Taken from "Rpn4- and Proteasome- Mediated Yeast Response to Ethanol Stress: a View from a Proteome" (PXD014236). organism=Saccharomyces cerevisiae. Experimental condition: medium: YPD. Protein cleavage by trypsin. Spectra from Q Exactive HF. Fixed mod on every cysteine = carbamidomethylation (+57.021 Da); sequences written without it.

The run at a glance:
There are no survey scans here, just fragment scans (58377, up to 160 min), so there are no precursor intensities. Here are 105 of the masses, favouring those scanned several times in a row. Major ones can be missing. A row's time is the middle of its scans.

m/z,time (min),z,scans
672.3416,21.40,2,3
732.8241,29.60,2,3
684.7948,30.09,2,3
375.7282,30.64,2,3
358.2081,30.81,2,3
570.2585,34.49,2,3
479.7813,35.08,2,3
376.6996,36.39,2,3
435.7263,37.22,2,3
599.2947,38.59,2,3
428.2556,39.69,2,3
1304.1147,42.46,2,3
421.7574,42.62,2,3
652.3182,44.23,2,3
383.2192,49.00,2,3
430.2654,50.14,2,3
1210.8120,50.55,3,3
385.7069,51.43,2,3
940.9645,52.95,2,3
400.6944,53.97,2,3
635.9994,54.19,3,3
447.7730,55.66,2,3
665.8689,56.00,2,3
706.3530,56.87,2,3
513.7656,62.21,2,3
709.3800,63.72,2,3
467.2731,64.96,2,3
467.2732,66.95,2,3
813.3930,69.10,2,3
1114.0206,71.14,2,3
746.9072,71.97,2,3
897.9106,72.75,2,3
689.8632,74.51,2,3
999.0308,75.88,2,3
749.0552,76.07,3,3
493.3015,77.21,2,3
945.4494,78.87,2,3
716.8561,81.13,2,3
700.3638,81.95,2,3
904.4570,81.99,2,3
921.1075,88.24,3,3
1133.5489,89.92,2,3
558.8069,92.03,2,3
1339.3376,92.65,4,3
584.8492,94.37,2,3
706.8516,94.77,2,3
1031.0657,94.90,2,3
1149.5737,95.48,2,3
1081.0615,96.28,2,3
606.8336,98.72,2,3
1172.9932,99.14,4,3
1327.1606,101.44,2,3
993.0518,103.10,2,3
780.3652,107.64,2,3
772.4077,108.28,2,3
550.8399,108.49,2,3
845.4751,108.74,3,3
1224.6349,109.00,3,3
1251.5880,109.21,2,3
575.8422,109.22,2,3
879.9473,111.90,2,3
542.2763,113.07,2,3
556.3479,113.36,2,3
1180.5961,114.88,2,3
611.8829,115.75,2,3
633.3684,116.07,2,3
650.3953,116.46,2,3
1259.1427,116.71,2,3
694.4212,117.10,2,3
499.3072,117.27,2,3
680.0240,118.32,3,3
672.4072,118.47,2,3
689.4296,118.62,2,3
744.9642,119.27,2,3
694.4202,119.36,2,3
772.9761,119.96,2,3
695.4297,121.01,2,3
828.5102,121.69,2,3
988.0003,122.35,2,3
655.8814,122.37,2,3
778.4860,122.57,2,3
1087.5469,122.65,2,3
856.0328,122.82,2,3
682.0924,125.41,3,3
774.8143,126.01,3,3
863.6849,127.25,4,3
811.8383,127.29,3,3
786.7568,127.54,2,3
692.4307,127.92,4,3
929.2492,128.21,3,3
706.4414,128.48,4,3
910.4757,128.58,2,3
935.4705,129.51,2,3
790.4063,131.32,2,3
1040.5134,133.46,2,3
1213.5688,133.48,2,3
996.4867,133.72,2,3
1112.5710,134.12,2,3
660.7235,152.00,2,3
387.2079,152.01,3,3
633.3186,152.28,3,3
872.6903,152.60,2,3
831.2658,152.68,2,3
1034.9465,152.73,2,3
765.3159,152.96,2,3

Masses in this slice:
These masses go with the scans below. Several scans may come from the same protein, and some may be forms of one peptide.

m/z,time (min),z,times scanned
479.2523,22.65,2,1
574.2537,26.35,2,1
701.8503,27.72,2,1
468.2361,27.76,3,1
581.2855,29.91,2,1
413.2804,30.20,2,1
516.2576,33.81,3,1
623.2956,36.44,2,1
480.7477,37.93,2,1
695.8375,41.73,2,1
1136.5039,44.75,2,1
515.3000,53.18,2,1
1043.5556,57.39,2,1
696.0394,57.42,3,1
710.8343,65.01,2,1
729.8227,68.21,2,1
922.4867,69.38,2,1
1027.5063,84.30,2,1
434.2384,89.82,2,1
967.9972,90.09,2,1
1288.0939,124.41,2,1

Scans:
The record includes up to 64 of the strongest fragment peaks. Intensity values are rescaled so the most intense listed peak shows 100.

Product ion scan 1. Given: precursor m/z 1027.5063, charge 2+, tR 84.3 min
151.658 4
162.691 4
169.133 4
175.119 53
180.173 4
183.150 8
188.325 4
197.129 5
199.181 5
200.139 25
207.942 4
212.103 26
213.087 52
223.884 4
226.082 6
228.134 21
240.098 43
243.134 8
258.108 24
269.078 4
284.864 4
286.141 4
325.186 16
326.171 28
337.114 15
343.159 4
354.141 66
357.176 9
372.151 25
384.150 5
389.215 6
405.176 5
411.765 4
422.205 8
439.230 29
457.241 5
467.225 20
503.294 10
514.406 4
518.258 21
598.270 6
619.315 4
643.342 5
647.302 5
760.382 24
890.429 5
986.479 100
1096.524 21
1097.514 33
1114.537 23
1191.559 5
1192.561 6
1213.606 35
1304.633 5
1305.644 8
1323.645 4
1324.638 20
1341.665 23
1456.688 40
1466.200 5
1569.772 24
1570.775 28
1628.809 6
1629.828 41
Rank 1: EQNILDQVQPEIEEVDR
Posterior probability: 0.99
Alternatives: none
Source protein: SMY2 homolog 2 (SYH1, Q02875)
Fragment matches: 986.48 = y8, 354.14 = b3-H2O, 175.12 = y1, 240.10 = b2-H2O, 1456.69 = y12, 1213.61 = y10, 1097.51 = y9-NH3, 1570.78 = y13+i, 372.15 = b3, 200.14 = internal-NI-CO, 258.11 = b2, 1569.77 = y13, 760.38 = y6, 1341.67 = y11, 1114.54 = y9, 228.13 = internal-NI, 1096.52 = y9-H2O, 518.26 = y4, 1324.64 = y11-NH3, 467.23 = b4-H2O, 325.19 = internal-VQP, 357.18 = internal-LDQ, 243.13 = internal-EI, 598.27 = internal-PEIEE, 389.22 = y3, 647.30 = y5, 1323.65 = y11-H2O, 343.16 = internal-DQV

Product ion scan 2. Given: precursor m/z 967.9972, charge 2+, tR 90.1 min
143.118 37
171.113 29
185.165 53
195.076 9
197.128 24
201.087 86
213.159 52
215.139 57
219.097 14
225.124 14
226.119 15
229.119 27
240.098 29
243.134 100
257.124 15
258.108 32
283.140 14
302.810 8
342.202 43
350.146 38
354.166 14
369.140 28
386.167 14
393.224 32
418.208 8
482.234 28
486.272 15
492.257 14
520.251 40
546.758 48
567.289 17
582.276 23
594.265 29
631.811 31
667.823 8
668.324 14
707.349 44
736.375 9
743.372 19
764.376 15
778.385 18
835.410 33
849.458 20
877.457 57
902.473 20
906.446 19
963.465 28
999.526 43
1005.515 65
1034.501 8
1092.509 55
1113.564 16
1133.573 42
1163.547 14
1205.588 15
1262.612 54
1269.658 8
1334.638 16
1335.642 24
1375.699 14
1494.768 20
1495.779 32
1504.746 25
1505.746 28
Rank 1: VAPDHPFIQQELEVIEA
Posterior probability: 0.99
Alternatives: none
Source protein: Low-affinity glucose transporter HXT3 (HXT3, P32466)
Fragment matches: 201.09 = y2-H2O, 1005.52 = b9, 877.46 = b8, 1262.61 = b11, 707.35 = internal-PDHPFI, 342.20 = internal-LEV, 1133.57 = b10, 520.25 = b5, 350.15 = internal-PDH, 143.12 = a2, 631.81 = b11^2, 171.11 = b2, 594.27 = internal-PDHPF, 1505.75 = b13+i, 1504.75 = b13, 849.46 = a8, 743.37 = internal-PFIQQE, 567.29 = b10^2, 764.38 = b7, 486.27 = internal-PFIQ, 1375.70 = b12, 492.26 = a5, 219.10 = y2, 386.17 = internal-QQE, 736.38 = a7

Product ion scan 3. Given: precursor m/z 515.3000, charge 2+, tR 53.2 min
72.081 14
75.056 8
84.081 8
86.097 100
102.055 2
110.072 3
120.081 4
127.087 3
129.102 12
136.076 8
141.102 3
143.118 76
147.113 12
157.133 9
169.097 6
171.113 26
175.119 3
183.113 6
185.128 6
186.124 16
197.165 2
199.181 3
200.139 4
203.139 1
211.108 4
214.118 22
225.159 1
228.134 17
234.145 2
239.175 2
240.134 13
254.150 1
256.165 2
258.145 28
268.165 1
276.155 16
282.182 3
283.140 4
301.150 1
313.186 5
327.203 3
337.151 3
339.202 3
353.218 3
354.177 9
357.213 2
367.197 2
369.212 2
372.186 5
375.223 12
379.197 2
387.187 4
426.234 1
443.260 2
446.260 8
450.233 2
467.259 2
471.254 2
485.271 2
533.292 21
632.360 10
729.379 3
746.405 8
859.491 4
Rank 1: none found

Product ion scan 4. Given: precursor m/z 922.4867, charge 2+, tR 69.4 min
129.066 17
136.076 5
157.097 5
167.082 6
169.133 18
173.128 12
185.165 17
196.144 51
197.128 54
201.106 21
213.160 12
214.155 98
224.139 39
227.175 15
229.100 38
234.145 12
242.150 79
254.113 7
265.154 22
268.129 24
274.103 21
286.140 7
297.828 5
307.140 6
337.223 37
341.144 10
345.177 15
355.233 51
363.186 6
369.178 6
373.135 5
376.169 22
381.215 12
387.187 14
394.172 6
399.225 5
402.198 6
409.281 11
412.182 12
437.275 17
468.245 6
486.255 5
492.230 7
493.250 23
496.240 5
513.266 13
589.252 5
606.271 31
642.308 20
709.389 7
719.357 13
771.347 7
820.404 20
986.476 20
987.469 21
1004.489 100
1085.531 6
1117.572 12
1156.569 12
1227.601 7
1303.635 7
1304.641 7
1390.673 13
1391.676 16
Rank 1: QILVSGEIPSTLNEESK
Posterior probability: 0.99
Alternatives: none
Source protein: Heat shock protein 26 (HSP26, P15992)
Fragment matches: 1004.49 = y9, 214.16 = a2, 242.15 = b2, 355.23 = b3, 224.14 = b2-H2O, 337.22 = b3-H2O, 606.27 = y5, 268.13 = internal-PST-H2O, 274.10 = internal-SGE, 987.47 = y9-NH3, 820.40 = y7, 986.48 = y9-H2O, 642.31 = internal-PSTLNE, 185.17 = internal-LV-CO, 437.28 = b4-NH3, 1391.68 = y13+i, 345.18 = y3-H2O, 227.18 = internal-IL, 387.19 = internal-SGEI, 513.27 = internal-PSTLN, 719.36 = y6, 1390.67 = y13, 213.16 = internal-LV, 234.15 = y2, 1117.57 = y10, 1304.64 = y12+i, 286.14 = internal-PST, 1303.64 = y12, 709.39 = b7-H2O, 492.23 = y4, 363.19 = y3, 373.14 = internal-NEE, 399.23 = internal-IPST

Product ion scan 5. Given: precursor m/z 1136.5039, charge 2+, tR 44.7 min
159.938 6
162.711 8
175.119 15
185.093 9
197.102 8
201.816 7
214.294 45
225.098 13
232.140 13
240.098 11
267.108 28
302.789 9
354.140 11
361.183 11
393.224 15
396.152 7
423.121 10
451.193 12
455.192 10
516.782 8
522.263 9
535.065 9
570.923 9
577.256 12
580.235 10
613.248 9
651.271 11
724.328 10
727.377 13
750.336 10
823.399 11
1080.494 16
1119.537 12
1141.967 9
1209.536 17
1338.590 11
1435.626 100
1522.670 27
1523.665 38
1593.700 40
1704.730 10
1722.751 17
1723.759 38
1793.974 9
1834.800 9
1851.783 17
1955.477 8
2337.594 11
Rank 1: VPSHEEASPEEQEVFSEEGR
Posterior probability: 0.99
Alternatives: none
Source protein: SMY2 homolog 2 (SYH1, Q02875)
Fragment matches: 1435.63 = y12, 1593.70 = y14, 1523.67 = y13+i, 267.11 = internal-HE, 1522.67 = y13, 1722.75 = y15, 1209.54 = y10, 1851.78 = y16, 1080.49 = y9, 175.12 = y1, 225.10 = internal-SH, 232.14 = y2, 451.19 = internal-PSHE, 577.26 = y5, 361.18 = y3, 651.27 = internal-PSHEEA, 1338.59 = y11, 354.14 = internal-SHE, 823.40 = y7, 580.24 = internal-PSHEE, 750.34 = b7, 724.33 = y6, 1704.73 = y15-H2O, 613.25 = internal-PEEQE, 185.09 = internal-PS, 197.10 = internal-SH-CO, 396.15 = internal-HEE

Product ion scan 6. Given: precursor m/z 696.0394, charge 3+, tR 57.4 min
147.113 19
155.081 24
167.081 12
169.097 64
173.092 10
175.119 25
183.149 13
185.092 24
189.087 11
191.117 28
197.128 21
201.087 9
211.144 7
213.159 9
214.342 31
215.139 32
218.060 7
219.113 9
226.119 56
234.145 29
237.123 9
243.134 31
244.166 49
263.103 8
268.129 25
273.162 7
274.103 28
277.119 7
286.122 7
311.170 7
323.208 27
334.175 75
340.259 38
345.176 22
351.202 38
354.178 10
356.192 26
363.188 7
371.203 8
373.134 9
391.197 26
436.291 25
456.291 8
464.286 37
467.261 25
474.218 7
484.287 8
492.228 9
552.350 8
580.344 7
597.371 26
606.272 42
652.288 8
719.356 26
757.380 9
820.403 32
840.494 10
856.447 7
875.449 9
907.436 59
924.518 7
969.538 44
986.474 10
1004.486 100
Relative to scan 4, this peptide measures about 242.14 Da heavier. The peaks in common include that scan's y2, y3, y4, y5, y6, y7 and y9. Shifted by that mass: that scan's b2 to 484.29 (b4 here), b3 to 597.37 (b5 here).
Rank 1: KNQILVSGEIPSTLNEESK
Posterior probability: 0.99
Alternatives: none
Source protein: Heat shock protein 26 (HSP26, P15992)
Fragment matches: 1004.49 = y9, 907.44 = y8, 226.12 = b2-NH3, 969.54 = b9, 606.27 = y5, 820.40 = y7, 234.15 = y2, 274.10 = internal-SGE, 356.19 = internal-NQI, 597.37 = b5, 719.36 = y6, 467.26 = b4-NH3, 345.18 = y3-H2O, 147.11 = y1, 840.49 = b8, 986.47 = y9-H2O, 354.18 = b3-NH3, 173.09 = y3-H2O^2, 492.23 = y4, 373.13 = internal-NEE, 484.29 = b4, 371.20 = b3, 456.29 = a4, 363.19 = y3, 580.34 = b5-NH3, 474.22 = y4-H2O

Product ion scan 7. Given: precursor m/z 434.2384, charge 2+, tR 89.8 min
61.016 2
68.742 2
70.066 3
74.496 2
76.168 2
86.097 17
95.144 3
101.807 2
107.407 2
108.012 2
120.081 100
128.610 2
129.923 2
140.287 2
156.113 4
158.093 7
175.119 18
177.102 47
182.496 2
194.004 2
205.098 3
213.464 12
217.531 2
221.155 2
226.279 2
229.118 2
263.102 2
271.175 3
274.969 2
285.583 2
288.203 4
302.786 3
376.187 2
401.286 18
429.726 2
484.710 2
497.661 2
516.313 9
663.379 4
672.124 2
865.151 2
Rank 1: GFFDILR
Posterior probability: 0.99
Alternatives: none
Source protein: Monothiol glutaredoxin-3 (GRX3, Q03835) (or a close relative)
Fragment matches: 120.08 = imm. F, 177.10 = a2, 175.12 = y1, 401.29 = y3, 86.10 = imm. L/I, 516.31 = y4, 158.09 = y1-NH3, 663.38 = y5, 288.20 = y2, 271.18 = y2-NH3, 205.10 = b2, 229.12 = internal-DI, 376.19 = internal-FDI, 263.10 = internal-FD

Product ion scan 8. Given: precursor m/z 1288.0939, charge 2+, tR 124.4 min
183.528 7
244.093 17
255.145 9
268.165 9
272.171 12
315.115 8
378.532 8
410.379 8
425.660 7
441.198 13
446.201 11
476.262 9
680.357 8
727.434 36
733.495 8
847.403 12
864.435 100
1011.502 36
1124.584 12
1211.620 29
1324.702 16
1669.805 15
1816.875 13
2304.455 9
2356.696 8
Rank 1: ETLDDWFDNDLSLFPSGFGFPR
Posterior probability: 0.90
Alternatives: none
Source protein: Heat shock protein 26 (HSP26, P15992)
Fragment matches: 864.44 = y8, 1011.50 = y9, 1211.62 = y11, 1324.70 = y12, 441.20 = b4-H2O, 272.17 = y2, 1124.58 = y10, 847.40 = y8-NH3, 446.20 = internal-PSGFG, 476.26 = y4, 255.15 = y2-NH3, 680.36 = y6

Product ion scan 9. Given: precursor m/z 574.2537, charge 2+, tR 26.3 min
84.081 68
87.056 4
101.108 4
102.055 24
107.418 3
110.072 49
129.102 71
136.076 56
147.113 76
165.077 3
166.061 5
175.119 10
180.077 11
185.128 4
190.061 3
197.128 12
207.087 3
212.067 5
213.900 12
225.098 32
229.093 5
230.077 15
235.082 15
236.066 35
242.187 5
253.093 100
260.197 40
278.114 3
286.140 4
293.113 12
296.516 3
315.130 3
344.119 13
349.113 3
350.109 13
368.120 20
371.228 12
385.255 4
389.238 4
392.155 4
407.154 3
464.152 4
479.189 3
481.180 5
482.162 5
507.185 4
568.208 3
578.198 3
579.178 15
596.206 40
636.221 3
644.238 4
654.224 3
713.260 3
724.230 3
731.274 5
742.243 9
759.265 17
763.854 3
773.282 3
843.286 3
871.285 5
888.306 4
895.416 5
Rank 1: DHDNNYELK
Posterior probability: 0.99
Alternatives: none
Source protein: Heat shock protein 26 (HSP26, P15992)
Fragment matches: 253.09 = b2, 147.11 = y1, 129.10 = y1-H2O, 84.08 = imm. K-NH3, 136.08 = imm. Y, 110.07 = imm. H, 260.20 = y2, 596.21 = b5, 225.10 = a2, 102.06 = imm. E, 368.12 = b3, 759.27 = b6, 579.18 = b5-NH3, 235.08 = b2-H2O, 230.08 = internal-DN, 344.12 = internal-DNN, 350.11 = b3-H2O, 293.11 = internal-YE, 371.23 = y3-H2O, 742.24 = b6-NH3, 229.09 = internal-NN, 482.16 = b4, 242.19 = y2-H2O, 895.42 = y7, 871.29 = b7-NH3, 731.27 = a6, 481.18 = internal-HDNN, 507.19 = internal-DNNY, 888.31 = b7, 101.11 = imm. K, 389.24 = y3, 392.16 = internal-NNY, 87.06 = imm. N, 464.15 = b4-H2O, 278.11 = internal-NY, 578.20 = b5-H2O, 407.15 = internal-NYE, 568.21 = a5

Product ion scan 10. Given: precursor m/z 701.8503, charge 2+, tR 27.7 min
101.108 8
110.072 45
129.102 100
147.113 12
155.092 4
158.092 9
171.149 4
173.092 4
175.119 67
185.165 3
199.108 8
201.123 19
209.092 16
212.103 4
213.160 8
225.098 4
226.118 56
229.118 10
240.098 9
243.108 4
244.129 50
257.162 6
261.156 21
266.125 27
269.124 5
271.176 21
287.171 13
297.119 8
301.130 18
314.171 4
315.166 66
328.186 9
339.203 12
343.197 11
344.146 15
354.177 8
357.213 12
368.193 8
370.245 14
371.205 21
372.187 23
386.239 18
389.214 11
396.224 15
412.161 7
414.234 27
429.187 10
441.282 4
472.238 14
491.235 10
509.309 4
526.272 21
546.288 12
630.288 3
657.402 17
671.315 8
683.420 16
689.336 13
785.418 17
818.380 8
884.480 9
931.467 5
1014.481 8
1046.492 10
Rank 1: KDIDIEYHQNK
Posterior probability: 0.99
Alternatives: none
Source protein: Heat shock protein 26 (HSP26, P15992)
Fragment matches: 129.10 = y1-H2O, 226.12 = b2-H2O, 244.13 = b2, 110.07 = imm. H, 372.19 = y3-NH3, 261.16 = y2, 371.21 = y3-H2O, 526.27 = y4, 344.15 = internal-DID, 472.24 = b4, 689.34 = y5, 147.11 = y1, 357.21 = b3, 339.20 = b3-H2O, 389.21 = y3, 429.19 = internal-YHQ, 1046.49 = y8, 101.11 = a1, 1014.48 = b8, 818.38 = y6, 931.47 = y7

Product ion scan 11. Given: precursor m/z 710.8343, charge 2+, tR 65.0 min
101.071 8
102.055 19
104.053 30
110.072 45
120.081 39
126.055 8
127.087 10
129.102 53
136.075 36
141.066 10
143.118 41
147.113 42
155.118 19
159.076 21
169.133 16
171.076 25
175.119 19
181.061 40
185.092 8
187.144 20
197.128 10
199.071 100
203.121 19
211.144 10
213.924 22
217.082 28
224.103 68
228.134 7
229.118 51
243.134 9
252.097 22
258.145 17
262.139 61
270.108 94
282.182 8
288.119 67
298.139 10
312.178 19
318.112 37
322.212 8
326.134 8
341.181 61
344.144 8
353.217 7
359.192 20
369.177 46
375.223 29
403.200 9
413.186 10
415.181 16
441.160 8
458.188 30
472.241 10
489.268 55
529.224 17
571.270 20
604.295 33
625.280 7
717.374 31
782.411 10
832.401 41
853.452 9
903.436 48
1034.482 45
Rank 1: ESAVMADIDNIDK
Posterior probability: 0.99
Alternatives: none
Source protein: ATP-dependent RNA helicase HCA4 (HCA4, P20448) (or a close relative)
Fragment matches: 199.07 = b2-H2O, 270.11 = b3-H2O, 288.12 = b3, 262.14 = y2, 489.27 = y4, 129.10 = y1-H2O, 229.12 = internal-DI, 903.44 = y8, 369.18 = b4-H2O, 1034.48 = y9, 147.11 = y1, 832.40 = y7, 318.11 = internal-MAD, 604.30 = y5, 717.37 = y6, 458.19 = internal-DIDN, 104.05 = imm. M, 375.22 = y3, 217.08 = b2, 159.08 = internal-SA, 359.19 = y6^2, 102.06 = a1, 258.15 = internal-SAV, 415.18 = internal-ADID, 472.24 = y4-NH3, 141.07 = internal-SA-H2O, 344.14 = internal-DID, 228.13 = internal-NI

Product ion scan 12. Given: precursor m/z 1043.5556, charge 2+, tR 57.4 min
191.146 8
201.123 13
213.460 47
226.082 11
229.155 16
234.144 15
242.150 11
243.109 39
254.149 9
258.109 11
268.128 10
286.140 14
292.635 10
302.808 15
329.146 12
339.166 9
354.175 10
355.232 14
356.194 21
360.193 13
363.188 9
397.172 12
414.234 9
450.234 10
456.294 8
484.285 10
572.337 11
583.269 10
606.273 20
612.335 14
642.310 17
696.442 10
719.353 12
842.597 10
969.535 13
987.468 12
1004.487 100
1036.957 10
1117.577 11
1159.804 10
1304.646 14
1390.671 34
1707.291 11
Same neutral mass as scan 6, at another charge and at about the same time. Shared peaks include that scan's b4, b9, y2, y3, y5, y6 and y9.
Rank 1: KNQILVSGEIPSTLNEESK
Posterior probability: 0.90
Alternatives: none
Source protein: Heat shock protein 26 (HSP26, P15992)
Fragment matches: 1004.49 = y9, 1390.67 = y13, 356.19 = internal-NQI, 606.27 = y5, 642.31 = internal-PSTLNE, 234.14 = y2, 355.23 = internal-QIL, 286.14 = internal-PST, 969.54 = b9, 719.35 = y6, 987.47 = y9-NH3, 1117.58 = y10, 268.13 = internal-PST-H2O, 696.44 = b6, 354.18 = b3-NH3, 484.29 = b4, 363.19 = y3, 456.29 = a4

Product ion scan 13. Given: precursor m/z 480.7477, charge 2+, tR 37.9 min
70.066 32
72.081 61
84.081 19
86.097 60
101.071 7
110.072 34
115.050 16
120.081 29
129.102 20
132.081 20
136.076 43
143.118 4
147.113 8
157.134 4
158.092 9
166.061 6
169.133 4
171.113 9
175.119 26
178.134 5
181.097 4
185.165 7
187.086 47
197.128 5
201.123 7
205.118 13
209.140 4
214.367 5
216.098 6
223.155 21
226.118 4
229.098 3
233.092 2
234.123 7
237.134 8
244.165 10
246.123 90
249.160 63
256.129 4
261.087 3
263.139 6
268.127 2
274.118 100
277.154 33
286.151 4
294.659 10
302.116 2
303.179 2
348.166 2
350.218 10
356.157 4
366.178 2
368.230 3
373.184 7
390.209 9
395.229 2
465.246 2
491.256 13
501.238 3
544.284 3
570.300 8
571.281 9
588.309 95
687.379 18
Rank 1: SWVPTSQR
Posterior probability: 0.99
Alternatives: none
Source protein: Low-affinity glucose transporter HXT3 (HXT3, P32466)
Fragment matches: 274.12 = b2, 588.31 = y5, 246.12 = a2, 72.08 = imm. V, 70.07 = imm. P, 175.12 = y1, 687.38 = y6, 491.26 = y4, 294.66 = y5^2, 158.09 = y1-NH3, 571.28 = b5, 390.21 = y3, 570.30 = y5-H2O, 373.18 = b3, 101.07 = imm. Q, 216.10 = internal-SQ, 197.13 = internal-VP, 169.13 = internal-VP-CO, 286.15 = y2-NH3, 303.18 = y2

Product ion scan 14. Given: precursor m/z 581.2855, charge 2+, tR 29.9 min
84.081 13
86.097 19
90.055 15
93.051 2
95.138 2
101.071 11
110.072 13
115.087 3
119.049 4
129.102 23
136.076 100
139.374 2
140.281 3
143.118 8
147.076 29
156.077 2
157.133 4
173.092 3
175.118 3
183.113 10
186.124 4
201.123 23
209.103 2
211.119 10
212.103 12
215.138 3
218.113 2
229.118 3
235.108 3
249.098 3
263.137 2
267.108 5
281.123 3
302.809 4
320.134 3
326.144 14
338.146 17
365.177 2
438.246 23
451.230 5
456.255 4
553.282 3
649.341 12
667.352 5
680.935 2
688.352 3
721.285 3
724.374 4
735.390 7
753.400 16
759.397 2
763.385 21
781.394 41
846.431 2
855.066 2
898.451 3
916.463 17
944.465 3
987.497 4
Rank 1: EVARPNNYAGA
Posterior probability: 0.99
Alternatives: none
Source protein: Heat shock protein 26 (HSP26, P15992)
Fragment matches: 136.08 = imm. Y, 781.39 = b7, 147.08 = y2, 438.25 = b4-H2O, 201.12 = a2, 763.39 = b7-H2O, 916.46 = a8, 753.40 = a7, 90.06 = y1, 326.14 = internal-PNN, 212.10 = internal-PN, 649.34 = b6-H2O, 667.35 = b6, 456.26 = b4, 944.47 = b8, 235.11 = internal-YA, 229.12 = b2, 218.11 = y3

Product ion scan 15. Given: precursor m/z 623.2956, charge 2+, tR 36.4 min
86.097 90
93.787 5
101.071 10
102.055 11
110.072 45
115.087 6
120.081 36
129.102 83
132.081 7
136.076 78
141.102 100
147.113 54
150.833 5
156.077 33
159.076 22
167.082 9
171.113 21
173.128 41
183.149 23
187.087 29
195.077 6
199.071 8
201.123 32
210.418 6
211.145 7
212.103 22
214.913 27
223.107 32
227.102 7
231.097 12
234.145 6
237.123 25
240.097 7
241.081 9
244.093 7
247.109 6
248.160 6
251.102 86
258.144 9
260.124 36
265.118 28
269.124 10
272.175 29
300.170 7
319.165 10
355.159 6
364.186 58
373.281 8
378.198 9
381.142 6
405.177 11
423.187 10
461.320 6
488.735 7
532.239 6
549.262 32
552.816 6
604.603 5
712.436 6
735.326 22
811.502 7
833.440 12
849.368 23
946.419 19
Rank 1: LWPNGEGNGSSK
Posterior probability: 0.99
Alternatives: none
Source protein: Low-affinity glucose transporter HXT3 (HXT3, P32466)
Fragment matches: 86.10 = imm. L/I, 129.10 = y1-H2O, 147.11 = y1, 549.26 = y6, 272.18 = a2, 849.37 = y9, 735.33 = y8, 946.42 = y10, 102.06 = imm. E, 269.12 = internal-PNG, 378.20 = y4, 244.09 = internal-GEG, 300.17 = b2, 234.15 = y2, 532.24 = y6-NH3

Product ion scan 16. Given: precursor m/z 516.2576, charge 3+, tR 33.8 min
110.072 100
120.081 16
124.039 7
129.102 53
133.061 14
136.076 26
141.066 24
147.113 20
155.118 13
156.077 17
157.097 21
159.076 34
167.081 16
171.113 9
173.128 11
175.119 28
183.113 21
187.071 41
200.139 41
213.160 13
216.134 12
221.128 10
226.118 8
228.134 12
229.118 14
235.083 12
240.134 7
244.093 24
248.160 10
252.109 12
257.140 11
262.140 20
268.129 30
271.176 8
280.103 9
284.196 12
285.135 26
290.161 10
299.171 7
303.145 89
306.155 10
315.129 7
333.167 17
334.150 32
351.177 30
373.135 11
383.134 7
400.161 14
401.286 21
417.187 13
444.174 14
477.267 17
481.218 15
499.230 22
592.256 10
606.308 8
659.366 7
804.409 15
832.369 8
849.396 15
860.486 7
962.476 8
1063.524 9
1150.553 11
Rank 1: GEIPSTLNEESKDK
Posterior probability: 0.99
Alternatives: none
Source protein: Heat shock protein 26 (HSP26, P15992)
Fragment matches: 129.10 = y1-H2O, 187.07 = b2, 159.08 = a2, 147.11 = y1, 262.14 = y2, 477.27 = y4, 849.40 = y7, 1150.55 = y10, 1063.52 = y9, 962.48 = y8, 606.31 = y5, 832.37 = y7-NH3

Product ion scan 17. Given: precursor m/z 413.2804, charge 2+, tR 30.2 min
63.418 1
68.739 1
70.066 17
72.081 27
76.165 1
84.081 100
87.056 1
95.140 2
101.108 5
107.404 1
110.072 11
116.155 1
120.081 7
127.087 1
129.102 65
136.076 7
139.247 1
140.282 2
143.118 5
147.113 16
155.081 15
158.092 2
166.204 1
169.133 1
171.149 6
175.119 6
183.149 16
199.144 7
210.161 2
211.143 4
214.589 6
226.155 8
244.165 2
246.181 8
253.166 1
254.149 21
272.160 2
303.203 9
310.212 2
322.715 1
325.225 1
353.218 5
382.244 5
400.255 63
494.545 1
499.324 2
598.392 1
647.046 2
Rank 1: KVVVPGVK
Posterior probability: 0.99
Alternatives: none
Source protein: Heat shock protein 26 (HSP26, P15992)
Fragment matches: 84.08 = imm. K-NH3, 129.10 = y1-H2O, 400.26 = y4, 72.08 = imm. V, 254.15 = internal-VPG, 70.07 = imm. P, 147.11 = y1, 303.20 = y3, 246.18 = y2, 353.22 = internal-VVPG, 382.24 = y4-H2O, 101.11 = a1, 211.14 = b2-NH3, 499.32 = y5, 310.21 = b3-NH3, 210.16 = b2-H2O, 598.39 = y6

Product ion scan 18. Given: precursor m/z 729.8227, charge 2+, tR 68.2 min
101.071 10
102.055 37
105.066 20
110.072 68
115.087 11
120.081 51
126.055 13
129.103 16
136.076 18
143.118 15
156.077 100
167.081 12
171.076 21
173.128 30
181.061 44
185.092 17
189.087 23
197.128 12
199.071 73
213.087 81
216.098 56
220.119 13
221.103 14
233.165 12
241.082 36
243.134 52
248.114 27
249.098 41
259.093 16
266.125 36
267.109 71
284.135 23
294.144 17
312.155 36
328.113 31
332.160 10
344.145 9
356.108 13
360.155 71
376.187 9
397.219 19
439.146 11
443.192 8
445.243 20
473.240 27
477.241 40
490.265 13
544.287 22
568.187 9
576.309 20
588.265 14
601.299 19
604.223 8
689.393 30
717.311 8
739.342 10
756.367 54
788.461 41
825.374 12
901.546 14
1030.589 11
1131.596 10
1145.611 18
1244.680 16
Rank 1: ESLEEDPDFLQH
Posterior probability: 0.90
Alternatives: none
Source protein: Monothiol glutaredoxin-3 (GRX3, Q03835)
Fragment matches: 156.08 = y1, 199.07 = b2-H2O, 360.16 = internal-PDF, 267.11 = y2-NH3, 110.07 = imm. H, 756.37 = y6, 120.08 = imm. F, 102.06 = a1, 312.16 = b3-H2O, 266.13 = y2-H2O, 328.11 = internal-DPD, 473.24 = internal-PDFL, 189.09 = a2, 284.14 = y2, 544.29 = y4, 397.22 = y3, 601.30 = internal-PDFLQ, 101.07 = imm. Q, 739.34 = y6-NH3, 376.19 = internal-DFL

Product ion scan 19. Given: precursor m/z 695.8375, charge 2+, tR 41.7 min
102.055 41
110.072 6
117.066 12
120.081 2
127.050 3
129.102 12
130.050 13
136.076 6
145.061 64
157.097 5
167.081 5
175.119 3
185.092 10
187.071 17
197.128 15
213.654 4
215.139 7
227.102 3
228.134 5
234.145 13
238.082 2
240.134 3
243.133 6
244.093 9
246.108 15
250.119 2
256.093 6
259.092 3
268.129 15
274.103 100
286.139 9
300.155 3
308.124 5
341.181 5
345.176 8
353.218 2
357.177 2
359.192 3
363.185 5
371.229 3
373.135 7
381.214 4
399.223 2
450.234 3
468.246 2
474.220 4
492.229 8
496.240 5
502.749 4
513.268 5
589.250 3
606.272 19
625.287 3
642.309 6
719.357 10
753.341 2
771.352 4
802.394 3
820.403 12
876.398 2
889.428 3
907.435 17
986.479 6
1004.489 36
Against scan 4, this peptide measures about 453.30 Da lighter. Recurring here: scan 4's y2, y3, y4, y5, y6, y7 and y9.
Rank 1: SGEIPSTLNEESK
Posterior probability: 0.99
Alternatives: none
Source protein: Heat shock protein 26 (HSP26, P15992)
Fragment matches: 274.10 = b3, 145.06 = b2, 102.06 = imm. E, 1004.49 = y9, 606.27 = y5, 187.07 = internal-GE, 907.44 = y8, 268.13 = internal-PST-H2O, 246.11 = a3, 197.13 = internal-TL-H2O, 234.15 = y2, 820.40 = y7, 117.07 = a2, 129.10 = y1-H2O, 719.36 = y6, 185.09 = internal-PS, 244.09 = internal-NE, 286.14 = internal-PST, 345.18 = y3-H2O, 492.23 = y4, 373.14 = internal-NEE, 215.14 = internal-TL, 642.31 = internal-PSTLNE, 256.09 = b3-H2O, 986.48 = y9-H2O, 243.13 = internal-EI, 157.10 = internal-PS-CO, 228.13 = internal-LN, 167.08 = internal-PS-H2O, 513.27 = internal-PSTLN, 363.19 = y3, 474.22 = y4-H2O, 502.75 = y9^2, 589.25 = y5-NH3, 300.16 = internal-GEI, 889.43 = y8-H2O, 802.39 = y7-H2O, 259.09 = internal-EE, 127.05 = b2-H2O, 399.22 = internal-IPST, 357.18 = internal-LNE

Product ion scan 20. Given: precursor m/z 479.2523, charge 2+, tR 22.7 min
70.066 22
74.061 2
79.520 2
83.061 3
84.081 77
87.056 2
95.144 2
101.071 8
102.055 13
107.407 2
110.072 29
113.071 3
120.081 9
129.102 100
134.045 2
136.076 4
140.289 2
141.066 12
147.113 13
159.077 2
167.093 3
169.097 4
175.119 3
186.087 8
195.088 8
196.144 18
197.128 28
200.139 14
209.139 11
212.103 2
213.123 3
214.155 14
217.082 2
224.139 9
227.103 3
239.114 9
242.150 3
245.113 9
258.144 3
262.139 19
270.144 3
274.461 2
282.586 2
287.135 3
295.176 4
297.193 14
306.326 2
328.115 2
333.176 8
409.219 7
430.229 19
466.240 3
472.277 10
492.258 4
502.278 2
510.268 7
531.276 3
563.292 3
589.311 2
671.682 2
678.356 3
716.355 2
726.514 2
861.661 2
Rank 1: QLANTPAKD
Posterior probability: 0.99
Alternatives: none
Source protein: Heat shock protein 26 (HSP26, P15992)
Fragment matches: 84.08 = imm. K-NH3, 70.07 = imm. P, 430.23 = y4, 262.14 = y2, 297.19 = internal-PAK, 214.16 = a2, 224.14 = b2-H2O, 245.11 = y2-NH3, 101.07 = a1, 333.18 = y3, 409.22 = b4-H2O, 510.27 = b5-H2O, 295.18 = b3-H2O, 678.36 = b7-H2O, 270.14 = internal-TPA, 287.14 = internal-ANT, 242.15 = b2, 531.28 = y5, 74.06 = imm. T, 134.05 = y1, 87.06 = imm. N, 716.36 = y7

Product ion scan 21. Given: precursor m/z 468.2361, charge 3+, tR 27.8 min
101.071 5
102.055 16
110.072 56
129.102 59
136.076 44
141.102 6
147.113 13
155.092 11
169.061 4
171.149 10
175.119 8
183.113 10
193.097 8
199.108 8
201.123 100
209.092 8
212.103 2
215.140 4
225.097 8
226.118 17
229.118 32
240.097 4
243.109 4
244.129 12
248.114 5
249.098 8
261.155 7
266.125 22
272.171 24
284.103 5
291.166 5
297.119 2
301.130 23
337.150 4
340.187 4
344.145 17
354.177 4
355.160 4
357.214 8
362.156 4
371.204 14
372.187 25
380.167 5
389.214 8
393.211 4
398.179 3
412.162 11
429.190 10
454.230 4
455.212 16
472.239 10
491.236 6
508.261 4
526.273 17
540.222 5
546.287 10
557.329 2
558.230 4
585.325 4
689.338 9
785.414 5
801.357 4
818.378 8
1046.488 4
The same neutral mass as scan 10, at another charge and at about the same time. The peaks in common include scan 10's b4, y1, y2, y3, y4, y5, y6 and y8.
Rank 1: KDIDIEYHQNK
Posterior probability: 0.99
Alternatives: none
Source protein: Heat shock protein 26 (HSP26, P15992)
Fragment matches: 129.10 = y1-H2O, 110.07 = imm. H, 136.08 = imm. Y, 372.19 = y3-NH3, 226.12 = b2-H2O, 526.27 = y4, 344.15 = internal-DID, 455.21 = b4-NH3, 102.06 = imm. E, 371.20 = y3-H2O, 147.11 = y1, 244.13 = b2, 429.19 = internal-YHQ, 472.24 = b4, 689.34 = y5, 357.21 = b3, 818.38 = y6, 389.21 = y3, 261.16 = y2, 101.07 = imm. Q, 380.17 = internal-HQN, 1046.49 = y8, 454.23 = b4-H2O, 558.23 = internal-EYHQ, 508.26 = y4-H2O, 801.36 = y6-NH3, 585.33 = b5, 340.19 = b3-NH3, 557.33 = a5

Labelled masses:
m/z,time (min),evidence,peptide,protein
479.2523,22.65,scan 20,QLANTPAKD,HSP26
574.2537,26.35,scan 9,DHDNNYELK,HSP26
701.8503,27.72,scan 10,KDIDIEYHQNK,HSP26
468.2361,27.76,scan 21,KDIDIEYHQNK,HSP26
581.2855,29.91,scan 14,EVARPNNYAGA,HSP26
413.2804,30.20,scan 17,KVVVPGVK,HSP26
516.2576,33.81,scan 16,GEIPSTLNEESKDK,HSP26
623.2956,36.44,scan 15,LWPNGEGNGSSK,HXT3
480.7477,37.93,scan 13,SWVPTSQR,HXT3
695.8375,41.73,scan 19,SGEIPSTLNEESK,HSP26
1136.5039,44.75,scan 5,VPSHEEASPEEQEVFSEEGR,SYH1
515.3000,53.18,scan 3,unassigned,-
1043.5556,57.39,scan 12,KNQILVSGEIPSTLNEESK,HSP26
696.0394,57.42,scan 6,KNQILVSGEIPSTLNEESK,HSP26
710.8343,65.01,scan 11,ESAVMADIDNIDK,HCA4 (or a close relative)
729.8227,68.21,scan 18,ESLEEDPDFLQH,GRX3
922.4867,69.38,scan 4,QILVSGEIPSTLNEESK,HSP26
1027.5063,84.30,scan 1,EQNILDQVQPEIEEVDR,SYH1
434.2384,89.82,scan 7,GFFDILR,GRX3 (or a close relative)
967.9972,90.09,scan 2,VAPDHPFIQQELEVIEA,HXT3
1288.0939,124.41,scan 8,ETLDDWFDNDLSLFPSGFGFPR,HSP26

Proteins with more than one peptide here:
- Scans 1 and 5: 2 peptides of SMY2 homolog 2 (SYH1, Q02875). These scans cover residues 325-344 and 373-389 of its 849 residues.
- Scans 2, 13 and 15: 3 peptides of Low-affinity glucose transporter HXT3 (HXT3, P32466). These scans cover residues 279-295, 409-420 and 536-543 of its 567 residues.
- Scans 4, 6, 8, 9, 10, 12, 14, 16, 17, 19, 20 and 21: 10 peptides of Heat shock protein 26 (HSP26, P15992). These scans cover residues 38-46, 51-61, 68-89, 99-114 and 117-147 of its 214 residues.
- Scans 7 and 18: 2 peptides of Monothiol glutaredoxin-3 (GRX3, Q03835). These scans cover residues 194-200 and 235-246 of its 250 residues. 1 of the peptides could also come from a close relative.